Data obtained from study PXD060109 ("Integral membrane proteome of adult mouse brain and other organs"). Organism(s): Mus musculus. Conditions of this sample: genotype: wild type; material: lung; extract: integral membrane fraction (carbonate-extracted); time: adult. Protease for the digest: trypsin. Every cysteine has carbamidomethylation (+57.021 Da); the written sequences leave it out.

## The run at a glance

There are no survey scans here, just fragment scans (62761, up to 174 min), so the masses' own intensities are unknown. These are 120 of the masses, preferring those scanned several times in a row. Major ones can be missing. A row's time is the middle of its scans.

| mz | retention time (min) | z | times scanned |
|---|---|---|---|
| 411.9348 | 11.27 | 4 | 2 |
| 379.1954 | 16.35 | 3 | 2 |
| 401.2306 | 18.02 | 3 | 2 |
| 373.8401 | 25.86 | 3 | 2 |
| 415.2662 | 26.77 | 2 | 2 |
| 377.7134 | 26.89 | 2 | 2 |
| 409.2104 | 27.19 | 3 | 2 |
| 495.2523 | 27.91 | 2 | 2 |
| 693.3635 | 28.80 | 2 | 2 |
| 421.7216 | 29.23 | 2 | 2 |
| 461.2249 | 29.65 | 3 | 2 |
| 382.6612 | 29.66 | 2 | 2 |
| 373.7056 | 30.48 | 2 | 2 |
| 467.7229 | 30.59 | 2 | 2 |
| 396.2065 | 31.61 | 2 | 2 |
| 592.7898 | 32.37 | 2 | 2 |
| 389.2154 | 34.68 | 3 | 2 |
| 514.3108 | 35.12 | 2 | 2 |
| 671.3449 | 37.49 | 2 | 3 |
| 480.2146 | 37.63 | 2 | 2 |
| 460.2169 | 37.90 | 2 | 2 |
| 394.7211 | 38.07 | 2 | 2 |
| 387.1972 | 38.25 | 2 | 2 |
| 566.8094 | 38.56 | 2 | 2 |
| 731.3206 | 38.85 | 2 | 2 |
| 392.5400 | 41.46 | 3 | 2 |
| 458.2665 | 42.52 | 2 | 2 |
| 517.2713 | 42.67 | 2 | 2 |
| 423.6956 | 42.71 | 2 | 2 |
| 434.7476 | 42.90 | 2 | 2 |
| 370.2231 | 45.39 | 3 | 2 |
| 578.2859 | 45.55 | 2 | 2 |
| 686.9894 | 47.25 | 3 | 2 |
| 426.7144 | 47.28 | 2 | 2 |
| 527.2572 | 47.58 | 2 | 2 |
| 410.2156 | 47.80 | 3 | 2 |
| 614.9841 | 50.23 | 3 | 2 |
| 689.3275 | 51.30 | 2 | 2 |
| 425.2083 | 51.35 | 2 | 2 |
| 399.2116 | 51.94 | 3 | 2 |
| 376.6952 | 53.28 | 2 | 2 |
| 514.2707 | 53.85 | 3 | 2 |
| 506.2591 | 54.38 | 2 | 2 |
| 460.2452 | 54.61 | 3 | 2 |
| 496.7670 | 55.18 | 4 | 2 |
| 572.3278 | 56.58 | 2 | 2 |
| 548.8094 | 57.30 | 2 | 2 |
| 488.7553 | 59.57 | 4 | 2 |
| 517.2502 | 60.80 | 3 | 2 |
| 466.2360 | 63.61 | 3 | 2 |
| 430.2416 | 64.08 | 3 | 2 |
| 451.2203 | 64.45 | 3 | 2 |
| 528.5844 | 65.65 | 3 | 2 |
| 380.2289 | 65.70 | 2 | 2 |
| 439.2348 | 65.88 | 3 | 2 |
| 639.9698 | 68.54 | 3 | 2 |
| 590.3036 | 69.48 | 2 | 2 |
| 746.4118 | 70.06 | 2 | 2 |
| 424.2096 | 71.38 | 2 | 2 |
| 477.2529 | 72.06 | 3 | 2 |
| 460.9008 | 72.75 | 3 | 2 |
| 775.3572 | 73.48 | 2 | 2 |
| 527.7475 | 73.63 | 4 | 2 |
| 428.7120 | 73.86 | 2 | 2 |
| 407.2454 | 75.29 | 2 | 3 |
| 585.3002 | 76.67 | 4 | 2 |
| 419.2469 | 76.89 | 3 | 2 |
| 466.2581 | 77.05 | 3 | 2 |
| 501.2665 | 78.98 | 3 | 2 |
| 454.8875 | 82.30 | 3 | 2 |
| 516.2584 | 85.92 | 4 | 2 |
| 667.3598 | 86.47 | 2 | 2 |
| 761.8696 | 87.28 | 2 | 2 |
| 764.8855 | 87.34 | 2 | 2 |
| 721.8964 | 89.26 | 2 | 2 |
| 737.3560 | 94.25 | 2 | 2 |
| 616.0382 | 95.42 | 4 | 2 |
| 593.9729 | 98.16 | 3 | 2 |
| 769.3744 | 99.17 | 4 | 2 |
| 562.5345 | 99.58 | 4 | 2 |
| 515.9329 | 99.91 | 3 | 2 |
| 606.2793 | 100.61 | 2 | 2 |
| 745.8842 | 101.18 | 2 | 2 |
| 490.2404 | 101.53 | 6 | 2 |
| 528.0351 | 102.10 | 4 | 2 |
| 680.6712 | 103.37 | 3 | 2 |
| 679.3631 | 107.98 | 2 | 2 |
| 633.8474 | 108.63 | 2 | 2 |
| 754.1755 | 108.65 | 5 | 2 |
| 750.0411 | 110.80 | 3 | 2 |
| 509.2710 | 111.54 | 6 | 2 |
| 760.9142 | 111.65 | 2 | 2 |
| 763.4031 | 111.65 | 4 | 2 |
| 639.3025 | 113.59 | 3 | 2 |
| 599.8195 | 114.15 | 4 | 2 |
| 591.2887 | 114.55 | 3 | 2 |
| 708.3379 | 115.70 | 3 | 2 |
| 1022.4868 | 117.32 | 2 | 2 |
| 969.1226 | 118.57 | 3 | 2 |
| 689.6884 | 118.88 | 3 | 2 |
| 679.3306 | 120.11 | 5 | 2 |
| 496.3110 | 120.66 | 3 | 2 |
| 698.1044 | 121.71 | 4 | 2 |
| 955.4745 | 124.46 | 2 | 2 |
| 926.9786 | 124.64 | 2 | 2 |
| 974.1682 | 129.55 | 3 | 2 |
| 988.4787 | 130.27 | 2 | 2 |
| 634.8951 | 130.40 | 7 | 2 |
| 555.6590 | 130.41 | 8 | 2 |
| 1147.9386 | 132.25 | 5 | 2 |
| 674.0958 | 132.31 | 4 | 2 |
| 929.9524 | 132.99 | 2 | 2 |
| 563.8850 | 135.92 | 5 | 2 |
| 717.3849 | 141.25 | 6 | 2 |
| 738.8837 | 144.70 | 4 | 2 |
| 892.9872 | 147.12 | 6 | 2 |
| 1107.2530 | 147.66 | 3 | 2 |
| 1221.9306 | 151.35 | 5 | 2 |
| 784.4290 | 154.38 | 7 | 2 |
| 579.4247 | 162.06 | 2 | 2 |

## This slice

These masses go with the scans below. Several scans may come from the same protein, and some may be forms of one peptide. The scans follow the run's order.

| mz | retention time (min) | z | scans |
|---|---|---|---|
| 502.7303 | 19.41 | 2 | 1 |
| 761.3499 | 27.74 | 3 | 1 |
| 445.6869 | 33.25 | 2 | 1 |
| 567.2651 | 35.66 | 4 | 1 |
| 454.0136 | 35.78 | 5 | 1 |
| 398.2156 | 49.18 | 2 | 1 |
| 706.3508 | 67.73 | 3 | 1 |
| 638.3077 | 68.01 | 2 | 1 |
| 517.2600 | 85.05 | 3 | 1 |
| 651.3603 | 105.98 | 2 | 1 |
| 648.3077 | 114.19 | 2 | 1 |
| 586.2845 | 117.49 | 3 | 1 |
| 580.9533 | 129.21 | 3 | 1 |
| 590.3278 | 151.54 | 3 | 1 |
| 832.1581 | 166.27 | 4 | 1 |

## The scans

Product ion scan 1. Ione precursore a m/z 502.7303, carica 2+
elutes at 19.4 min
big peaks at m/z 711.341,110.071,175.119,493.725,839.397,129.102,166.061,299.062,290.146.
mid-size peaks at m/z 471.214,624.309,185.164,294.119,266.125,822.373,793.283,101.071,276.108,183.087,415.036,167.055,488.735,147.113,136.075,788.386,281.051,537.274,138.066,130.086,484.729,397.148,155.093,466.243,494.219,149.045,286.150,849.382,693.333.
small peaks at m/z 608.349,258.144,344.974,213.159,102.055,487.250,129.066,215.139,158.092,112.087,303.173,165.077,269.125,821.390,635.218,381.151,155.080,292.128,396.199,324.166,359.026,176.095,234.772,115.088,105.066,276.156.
Candidate: [Formyl]-HQSSAYQR
Conf.: strong
Other candidates: none in contention
Ions assigned:
175.119	y1 +R
303.173	y2 +Q
466.243	y3 +Y
537.274	y4 +A
624.309	y5 +S
711.341	y6 +S
839.397	y7 +Q
166.061	b1 +[Formyl]-H
294.119	b2 +Q
381.151	b3 +S
158.092	y1-NH3
286.150	y2-NH3
693.333	y6-H2O
821.390	y7-H2O
822.373	y7-NH3
276.108	b2-H2O
138.066	a1
266.125	a2
493.725	parent-H2O++
494.219	parent-NH3++
292.128	int(YQ)
101.071	immonium Q
110.071	immonium H
112.087	immonium R-NH3
136.075	immonium Y

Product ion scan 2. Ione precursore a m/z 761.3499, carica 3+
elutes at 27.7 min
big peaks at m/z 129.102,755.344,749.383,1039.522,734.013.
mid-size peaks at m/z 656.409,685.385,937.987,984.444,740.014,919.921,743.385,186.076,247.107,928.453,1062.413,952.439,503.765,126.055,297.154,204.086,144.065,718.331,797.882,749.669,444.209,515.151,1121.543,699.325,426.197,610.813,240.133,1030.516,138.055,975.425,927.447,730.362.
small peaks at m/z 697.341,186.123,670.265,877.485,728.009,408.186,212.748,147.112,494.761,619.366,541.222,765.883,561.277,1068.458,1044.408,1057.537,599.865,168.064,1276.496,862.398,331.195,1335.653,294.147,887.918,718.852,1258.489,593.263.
Candidate: EGKEDEASTDVDEKPKETM[Oxidation]K
Conf.: very strong
Other candidates: none in contention
Ions assigned:
147.112	y1 +K
294.147	y2 +M[Oxidation]
749.383	y6
877.485	y7 +K
503.765	y8++ +E
1121.543	y9 +D
561.277	y9++
610.813	y10++ +V
1335.653	y11 +D
718.852	y12++ +T
797.882	y14++ +AS
862.398	y15++ +E
919.921	y16++ +D
984.444	y17++ +E
699.325	y18+++ +K
718.331	y19+++ +G
444.209	b4
1062.413	b10
1276.496	b12 +VD
1068.458	b19++
129.102	y1-H2O
331.195	y3-CH4SO
685.385	y6-CH4SO
494.761	y8-H2O++
765.883	y14-CH4SO++
887.918	y16-CH4SO++
952.439	y17-CH4SO++
975.425	y17-H2O++
297.154	b3-H2O
426.197	b4-H2O
541.222	b5-H2O
670.265	b6-H2O
1044.408	b10-H2O
1258.489	b12-H2O
740.014	parent-CH4SO+++
755.344	parent-H2O+++

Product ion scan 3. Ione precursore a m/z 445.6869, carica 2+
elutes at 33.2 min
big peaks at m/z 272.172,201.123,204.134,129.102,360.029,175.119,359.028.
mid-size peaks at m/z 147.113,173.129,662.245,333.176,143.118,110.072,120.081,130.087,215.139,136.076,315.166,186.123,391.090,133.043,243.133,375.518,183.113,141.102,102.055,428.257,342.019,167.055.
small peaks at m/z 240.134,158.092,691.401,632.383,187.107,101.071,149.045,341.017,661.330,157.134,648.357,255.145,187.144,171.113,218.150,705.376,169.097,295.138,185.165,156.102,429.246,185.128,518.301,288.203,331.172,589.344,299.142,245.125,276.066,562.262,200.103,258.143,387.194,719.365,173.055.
Candidate: DICDDPR
Conf.: strong
Other candidates: none in contention
Ions assigned:
175.119	y1 +R
272.172	y2 +P
387.194	y3 +D
662.245	y5 +CD
158.092	y1-NH3
255.145	y2-NH3
201.123	a2
391.090	int(CDD)
133.043	immonium C(cam)

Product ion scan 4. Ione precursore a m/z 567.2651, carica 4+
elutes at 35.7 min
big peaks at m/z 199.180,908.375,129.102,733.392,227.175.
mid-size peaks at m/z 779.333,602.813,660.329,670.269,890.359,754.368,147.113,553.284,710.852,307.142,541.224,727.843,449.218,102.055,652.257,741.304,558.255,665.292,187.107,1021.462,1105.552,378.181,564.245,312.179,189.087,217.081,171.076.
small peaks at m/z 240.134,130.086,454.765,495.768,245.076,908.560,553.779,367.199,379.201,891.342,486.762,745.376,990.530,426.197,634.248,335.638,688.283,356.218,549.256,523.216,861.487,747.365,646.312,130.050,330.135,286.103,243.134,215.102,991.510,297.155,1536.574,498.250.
Relative to scan 2, this peptide measures about 16.00 Da lighter. Shared peaks include that scan's y1. Moved by the same mass, divided by the ion's charge: scan 2's y6 to 733.392, y7 to 861.487, y8++ to 495.768, y9 to 1105.552, y9++ to 553.284.
Candidate: EGKEDEASTDVDEKPKETMK
Conf.: very strong
Other candidates: none in contention
Ions assigned:
147.113	y1 +K
379.201	y3 +TM
733.392	y6 +PKE
367.199	y6++
861.487	y7 +K
990.530	y8 +E
495.768	y8++
1105.552	y9 +D
553.284	y9++
602.813	y10++ +V
660.329	y11++ +D
710.852	y12++ +T
754.368	y13++ +S
688.283	b6
129.102	y1-H2O
130.086	y1-NH3
486.762	y8-H2O++
297.155	b3-H2O
426.197	b4-H2O
541.224	b5-H2O
670.269	b6-H2O
335.638	b6-H2O++
741.304	b7-H2O
102.055	a1

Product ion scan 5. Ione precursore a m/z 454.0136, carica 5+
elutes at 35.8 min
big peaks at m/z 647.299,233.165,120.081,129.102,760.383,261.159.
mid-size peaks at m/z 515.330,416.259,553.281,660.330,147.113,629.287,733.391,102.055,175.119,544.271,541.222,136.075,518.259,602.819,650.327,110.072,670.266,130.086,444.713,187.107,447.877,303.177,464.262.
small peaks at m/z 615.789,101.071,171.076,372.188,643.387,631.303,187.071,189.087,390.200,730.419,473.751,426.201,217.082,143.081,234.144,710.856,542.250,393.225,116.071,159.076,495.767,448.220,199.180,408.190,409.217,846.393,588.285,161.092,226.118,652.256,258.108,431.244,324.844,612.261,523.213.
The same neutral mass as scan 4, in a different charge state and at about the same time. Shared peaks include that scan's y1, y6, y8++, y9++, y10++, y11++ and y12++.
Candidate: EGKEDEASTDVDEKPKETMK
Conf.: strong
Other candidates: none in contention
Ions assigned:
147.113	y1 +K
733.391	y6
431.244	y7++ +K
495.767	y8++ +E
553.281	y9++ +D
602.819	y10++ +V
660.330	y11++ +D
710.856	y12++ +T
187.071	b2 +EG
129.102	y1-H2O
130.086	y1-NH3
544.271	y9-H2O++
426.201	b4-H2O
541.222	b5-H2O
670.266	b6-H2O
102.055	a1
159.076	a2

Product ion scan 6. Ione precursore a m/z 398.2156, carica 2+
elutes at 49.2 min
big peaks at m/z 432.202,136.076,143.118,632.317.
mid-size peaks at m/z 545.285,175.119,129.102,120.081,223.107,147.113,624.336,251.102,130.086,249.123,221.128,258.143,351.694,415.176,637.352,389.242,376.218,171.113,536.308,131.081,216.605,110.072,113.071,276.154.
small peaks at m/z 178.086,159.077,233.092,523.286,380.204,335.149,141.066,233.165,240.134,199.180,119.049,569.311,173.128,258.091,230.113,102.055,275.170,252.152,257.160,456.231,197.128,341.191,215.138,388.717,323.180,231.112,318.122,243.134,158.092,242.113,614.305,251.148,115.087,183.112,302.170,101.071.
Candidate: GTTFLEK
Conf.: strong
Other candidates: none in contention
Ions assigned:
147.113	y1 +K
276.154	y2 +E
389.242	y3 +L
536.308	y4 +F
637.352	y5 +T
159.077	b2 +GT
129.102	y1-H2O
130.086	y1-NH3
258.143	y2-H2O
141.066	b2-H2O
242.113	b3-H2O
131.081	a2
102.055	immonium E
120.081	immonium F

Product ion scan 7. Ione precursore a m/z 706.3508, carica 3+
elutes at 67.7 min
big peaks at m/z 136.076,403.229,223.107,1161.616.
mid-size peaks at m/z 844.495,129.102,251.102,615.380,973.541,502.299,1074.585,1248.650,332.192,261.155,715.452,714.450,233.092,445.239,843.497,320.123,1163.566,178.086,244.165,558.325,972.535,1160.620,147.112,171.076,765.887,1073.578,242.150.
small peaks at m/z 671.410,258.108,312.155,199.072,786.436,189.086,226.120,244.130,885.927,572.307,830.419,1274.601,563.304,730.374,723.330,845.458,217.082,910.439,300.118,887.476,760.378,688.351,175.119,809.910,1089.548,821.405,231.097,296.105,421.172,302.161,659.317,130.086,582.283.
Candidate: ESLQEAGKSDANTDLIGGSPK
Conf.: very strong
Other candidates: none in contention
Ions assigned:
147.112	y1 +K
244.165	y2 +P
445.239	y5 +GGS
558.325	y6 +I
671.410	y7 +L
786.436	y8 +D
887.476	y9 +T
1274.601	y13
730.374	y15++ +GK
765.887	y16++ +A
830.419	y17++ +E
217.082	b2 +ES
129.102	y1-H2O
130.086	y1-NH3
821.405	y17-H2O++
885.927	y18-NH3++
199.072	b2-H2O
312.155	b3-H2O
189.086	a2
Another precursor seems to contribute: YSSTEEVLVAANK (2+, m/z 705.86): b2 251.102, y2 261.155, y3 332.192, y4 403.229, y5 502.299, y6 615.380, y7 714.450, y8 843.497, y9 972.535, y10 1073.578, y11 1160.620

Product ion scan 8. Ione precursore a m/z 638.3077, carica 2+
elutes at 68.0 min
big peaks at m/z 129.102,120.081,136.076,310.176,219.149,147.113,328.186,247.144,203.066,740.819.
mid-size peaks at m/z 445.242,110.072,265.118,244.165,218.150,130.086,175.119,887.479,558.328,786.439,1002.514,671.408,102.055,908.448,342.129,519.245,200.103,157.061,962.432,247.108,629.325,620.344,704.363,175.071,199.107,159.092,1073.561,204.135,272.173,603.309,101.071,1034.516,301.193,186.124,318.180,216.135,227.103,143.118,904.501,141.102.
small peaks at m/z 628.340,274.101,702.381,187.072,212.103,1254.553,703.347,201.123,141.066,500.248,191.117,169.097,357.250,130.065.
Compared with scan 7, the neutral mass is about 841.43 Da lighter. Shared peaks include that scan's y1, y2, y5, y6, y7, y8 and y9.
Candidate: SDAN[Deamidated]TDLIGGSPK
Conf.: very strong
Other candidates: none in contention
Ions assigned:
147.113	y1 +K
244.165	y2 +P
445.242	y5 +GGS
558.328	y6 +I
671.408	y7 +L
786.439	y8 +D
887.479	y9 +T
1002.514	y10 +N[Deamidated]
1073.561	y11 +A
203.066	b2 +SD
274.101	b3 +A
129.102	y1-H2O
130.086	y1-NH3
175.071	a2

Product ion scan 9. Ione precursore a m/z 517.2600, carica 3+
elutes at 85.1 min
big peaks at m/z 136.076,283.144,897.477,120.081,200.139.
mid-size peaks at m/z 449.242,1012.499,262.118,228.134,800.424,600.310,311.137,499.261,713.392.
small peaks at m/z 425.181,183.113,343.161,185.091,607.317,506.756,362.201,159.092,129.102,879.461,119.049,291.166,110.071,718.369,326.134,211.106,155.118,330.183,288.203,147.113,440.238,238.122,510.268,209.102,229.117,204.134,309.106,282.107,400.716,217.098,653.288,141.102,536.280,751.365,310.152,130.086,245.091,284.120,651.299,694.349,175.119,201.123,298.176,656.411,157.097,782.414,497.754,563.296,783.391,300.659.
Candidate: YFNIDPSLTHASGK
Conf.: very strong
Other candidates: none in contention
Ions assigned:
147.113	y1 +K
204.134	y2 +G
291.166	y3 +S
362.201	y4 +A
499.261	y5 +H
600.310	y6 +T
300.659	y6++
713.392	y7 +L
800.424	y8 +S
400.716	y8++
897.477	y9 +P
449.242	y9++
1012.499	y10 +D
506.756	y10++
563.296	y11++ +I
311.137	b2 +YF
425.181	b3 +N
653.288	b5 +ID
129.102	y1-H2O
130.086	y1-NH3
782.414	y8-H2O
783.391	y8-NH3
879.461	y9-H2O
440.238	y9-H2O++
497.754	y10-H2O++
283.144	a2
157.097	int(PS-CO)
183.113	int(SL-H2O)
185.091	int(PS)
200.139	int(NI-CO)
201.123	int(SL)
209.102	int(HA)
228.134	int(NI)
229.117	int(ID)
262.118	int(FN)
298.176	int(PSL)
310.152	int(THA)
343.161	int(NID)
536.280	int(PSLTH)
607.317	int(PSLTHA)
110.071	immonium H
120.081	immonium F
136.076	immonium Y

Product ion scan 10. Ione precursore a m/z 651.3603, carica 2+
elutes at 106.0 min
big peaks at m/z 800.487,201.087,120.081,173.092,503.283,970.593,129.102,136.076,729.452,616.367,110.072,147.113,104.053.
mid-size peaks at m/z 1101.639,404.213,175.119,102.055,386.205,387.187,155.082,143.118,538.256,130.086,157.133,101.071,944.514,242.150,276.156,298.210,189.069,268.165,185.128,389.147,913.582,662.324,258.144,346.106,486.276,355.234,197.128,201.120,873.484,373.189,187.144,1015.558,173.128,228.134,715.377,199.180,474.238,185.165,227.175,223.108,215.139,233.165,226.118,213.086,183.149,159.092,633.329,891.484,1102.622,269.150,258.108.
Candidate: AEMGLALIVQEK
Conf.: very strong
Other candidates: none in contention
Ions assigned:
147.113	y1 +K
276.156	y2 +E
404.213	y3 +Q
503.283	y4 +V
616.367	y5 +I
729.452	y6 +L
800.487	y7 +A
970.593	y9 +GL
1101.639	y10 +M
201.087	b2 +AE
389.147	b4 +MG
129.102	y1-H2O
130.086	y1-NH3
258.144	y2-H2O
386.205	y3-H2O
387.187	y3-NH3
173.092	a2
157.133	int(LA-CO)
185.128	int(LA)
189.069	int(MG)
199.180	int(LI-CO)
227.175	int(LI)
228.134	int(VQ)
242.150	int(GLA)
258.108	int(QE)
298.210	int(LAL)
355.234	int(GLAL)
373.189	int(MGLA)
101.071	immonium Q
102.055	immonium E
104.053	immonium M

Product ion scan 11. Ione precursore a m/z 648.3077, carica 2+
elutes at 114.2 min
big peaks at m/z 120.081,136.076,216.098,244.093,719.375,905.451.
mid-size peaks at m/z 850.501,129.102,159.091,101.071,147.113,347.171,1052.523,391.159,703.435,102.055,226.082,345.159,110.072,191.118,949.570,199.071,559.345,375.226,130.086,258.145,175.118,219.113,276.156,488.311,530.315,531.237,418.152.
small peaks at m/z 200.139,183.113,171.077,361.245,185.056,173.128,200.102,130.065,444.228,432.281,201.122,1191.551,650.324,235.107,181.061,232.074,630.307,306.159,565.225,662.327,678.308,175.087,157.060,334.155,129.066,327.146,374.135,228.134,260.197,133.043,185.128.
Candidate: NEFWCALVEK
Conf.: very strong
Other candidates: none in contention
Ions assigned:
147.113	y1 +K
276.156	y2 +E
375.226	y3 +V
488.311	y4 +L
559.345	y5 +A
719.375	y6 +C
905.451	y7 +W
1052.523	y8 +F
244.093	b2 +NE
391.159	b3 +F
129.102	y1-H2O
130.086	y1-NH3
258.145	y2-H2O
444.228	y7-H2O++
226.082	b2-H2O
374.135	b3-NH3
216.098	a2
185.128	int(AL)
232.074	int(CA)
306.159	int(FW-CO)
334.155	int(FW)
345.159	int(CAL)
418.152	int(WCA)
531.237	int(WCAL)
565.225	int(FWCA)
102.055	immonium E
120.081	immonium F
133.043	immonium C(cam)
159.091	immonium W
Another precursor seems to contribute: FAQVFGTLATLK (2+, m/z 648.37): b2 219.113, y2 260.197, b3 347.171, y3 361.245, y4 432.281, y7 703.435, y8 850.501, y9 949.570

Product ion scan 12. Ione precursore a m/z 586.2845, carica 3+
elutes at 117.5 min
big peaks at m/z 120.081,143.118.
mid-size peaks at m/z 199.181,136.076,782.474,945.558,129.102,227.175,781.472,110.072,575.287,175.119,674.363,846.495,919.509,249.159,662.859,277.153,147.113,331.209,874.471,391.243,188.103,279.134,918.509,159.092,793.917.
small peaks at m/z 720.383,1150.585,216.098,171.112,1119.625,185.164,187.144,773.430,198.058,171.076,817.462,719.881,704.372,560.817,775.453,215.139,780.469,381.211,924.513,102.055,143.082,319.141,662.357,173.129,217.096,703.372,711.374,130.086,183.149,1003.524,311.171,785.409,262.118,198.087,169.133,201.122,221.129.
Candidate: NTLMM[Oxidation]FETVVGHSFK
Conf.: weak
Other candidates: NTLM[Oxidation]MFETVVGHSFK (weak)
Ions assigned for the leading candidate:
147.113	y1 +K
381.211	y3 +SF
575.287	y5 +GH
674.363	y6 +V
773.430	y7 +V
874.471	y8 +T
1003.524	y9 +E
1150.585	y10 +F
216.098	b2 +NT
129.102	y1-H2O
130.086	y1-NH3
277.153	y2-NH3
198.087	b2-H2O
311.171	b3-H2O
188.103	a2
102.055	immonium E
110.072	immonium H
120.081	immonium F

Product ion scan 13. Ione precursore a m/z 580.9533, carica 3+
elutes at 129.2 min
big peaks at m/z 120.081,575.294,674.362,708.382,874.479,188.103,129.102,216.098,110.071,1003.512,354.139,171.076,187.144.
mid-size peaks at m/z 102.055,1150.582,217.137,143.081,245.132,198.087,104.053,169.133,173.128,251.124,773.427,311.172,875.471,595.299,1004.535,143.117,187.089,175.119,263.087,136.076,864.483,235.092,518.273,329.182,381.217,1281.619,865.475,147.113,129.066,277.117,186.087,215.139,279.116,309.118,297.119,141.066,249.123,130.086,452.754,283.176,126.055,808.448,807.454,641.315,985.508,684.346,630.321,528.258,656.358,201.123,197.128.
Candidate: NTLMMFETVVGHSFK
Conf.: very strong
Other candidates: none in contention
Ions assigned:
147.113	y1 +K
381.217	y3 +SF
518.273	y4 +H
575.294	y5 +G
674.362	y6 +V
773.427	y7 +V
874.479	y8 +T
1003.512	y9 +E
1150.582	y10 +F
1281.619	y11 +M
641.315	y11++
216.098	b2 +NT
329.182	b3 +L
129.102	y1-H2O
130.086	y1-NH3
251.124	y4-NH3++
656.358	y6-H2O
985.508	y9-H2O
198.087	b2-H2O
311.172	b3-H2O
188.103	a2
173.128	int(TV-CO)
187.144	int(TL-CO)
197.128	int(TL-H2O)
201.123	int(TV)
215.139	int(TL)
217.137	int(LM-CO)
235.092	int(MM-CO)
245.132	int(LM)
249.123	int(FE-CO)
263.087	int(MM)
277.117	int(FE)
279.116	int(MF)
102.055	immonium E
104.053	immonium M
110.071	immonium H
120.081	immonium F

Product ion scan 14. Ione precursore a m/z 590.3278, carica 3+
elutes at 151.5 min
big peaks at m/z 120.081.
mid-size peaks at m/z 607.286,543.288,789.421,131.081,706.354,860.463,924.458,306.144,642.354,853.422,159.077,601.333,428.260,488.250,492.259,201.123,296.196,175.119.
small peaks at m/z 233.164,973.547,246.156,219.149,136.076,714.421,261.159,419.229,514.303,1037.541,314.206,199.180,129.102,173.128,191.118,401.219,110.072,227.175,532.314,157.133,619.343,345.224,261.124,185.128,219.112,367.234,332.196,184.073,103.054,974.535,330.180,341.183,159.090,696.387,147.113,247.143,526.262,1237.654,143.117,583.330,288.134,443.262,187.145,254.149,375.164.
Candidate: SAFLLSILAFVDM[Oxidation]VAR
Conf.: very strong
Other candidates: none in contention
Ions assigned:
175.119	y1 +R
246.156	y2 +A
345.224	y3 +V
492.259	y4 +M[Oxidation]
607.286	y5 +D
706.354	y6 +V
853.422	y7 +F
924.458	y8 +A
1037.541	y9 +L
1237.654	y11 +SI
159.077	b2 +SA
306.144	b3 +F
419.229	b4 +L
532.314	b5 +L
619.343	b6 +S
428.260	y4-CH4SO
543.288	y5-CH4SO
642.354	y6-CH4SO
789.421	y7-CH4SO
860.463	y8-CH4SO
973.547	y9-CH4SO
288.134	b3-H2O
401.219	b4-H2O
514.303	b5-H2O
601.333	b6-H2O
714.421	b7-H2O
131.081	a2
157.133	int(LA-CO)
173.128	int(LS-CO)
185.128	int(LA)
191.118	int(AF-CO)
199.180	int(LL-CO)
201.123	int(LS)
219.112	int(AF)
219.149	int(FV-CO)
227.175	int(LL)
233.164	int(FL-CO)
247.143	int(FV)
261.159	int(FL)
296.196	int(LLS-H2O)
314.206	int(LLS)
332.196	int(AFL)
120.081	immonium F

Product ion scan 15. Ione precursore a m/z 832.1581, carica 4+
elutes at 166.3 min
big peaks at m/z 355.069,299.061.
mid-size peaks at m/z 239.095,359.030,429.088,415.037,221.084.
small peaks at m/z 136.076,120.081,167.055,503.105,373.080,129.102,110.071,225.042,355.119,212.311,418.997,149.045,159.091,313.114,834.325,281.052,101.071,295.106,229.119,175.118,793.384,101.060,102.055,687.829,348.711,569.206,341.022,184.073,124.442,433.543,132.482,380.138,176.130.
Candidate: no peptide assigned

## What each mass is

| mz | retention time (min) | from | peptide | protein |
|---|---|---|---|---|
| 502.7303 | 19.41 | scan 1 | [Formyl]-HQSSAYQR | Lamp3 |
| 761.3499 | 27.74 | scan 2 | EGKEDEASTDVDEKPKETM[Oxidation]K | Slc16a1 |
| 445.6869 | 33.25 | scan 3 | DICDDPR | Capn5 |
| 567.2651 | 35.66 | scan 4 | EGKEDEASTDVDEKPKETMK | Slc16a1 |
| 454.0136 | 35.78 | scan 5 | EGKEDEASTDVDEKPKETMK | Slc16a1 |
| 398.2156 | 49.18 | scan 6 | GTTFLEK | Tor1aip1 |
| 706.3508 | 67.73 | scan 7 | ESLQEAGKSDANTDLIGGSPK | Slc16a1 |
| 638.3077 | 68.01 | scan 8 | SDAN[Deamidated]TDLIGGSPK | Slc16a1 |
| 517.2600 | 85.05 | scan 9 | YFNIDPSLTHASGK | Lamp3 |
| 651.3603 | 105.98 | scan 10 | AEMGLALIVQEK | Lamp3 |
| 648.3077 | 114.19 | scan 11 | NEFWCALVEK | Capn5 |
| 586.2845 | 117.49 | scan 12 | NTLMM[Oxidation]FETVVGHSFK (site uncertain) | Lamp3 |
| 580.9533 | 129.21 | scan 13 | NTLMMFETVVGHSFK | Lamp3 |
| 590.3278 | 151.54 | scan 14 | SAFLLSILAFVDM[Oxidation]VAR | Slc16a1 |
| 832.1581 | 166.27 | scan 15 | not assigned | - |

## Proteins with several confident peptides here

- Scans 1, 9, 10, 12 and 13: 4 peptides of Lysosome-associated membrane glycoprotein 3 (Lamp3, Q7TST5). These scans cover residues 235-246, 255-268, 319-333 and 403-410 of its 411 residues.
- Scans 2, 4, 5, 7, 8 and 14: 4 peptides of Monocarboxylate transporter 1 (Slc16a1, P53986). These scans cover residues 212-232, 291-306 and 454-473 of its 493 residues.
- Scans 3 and 11: 2 peptides of Calpain-5 (Capn5, O08688). These scans cover residues 56-62 and 156-165 of its 640 residues.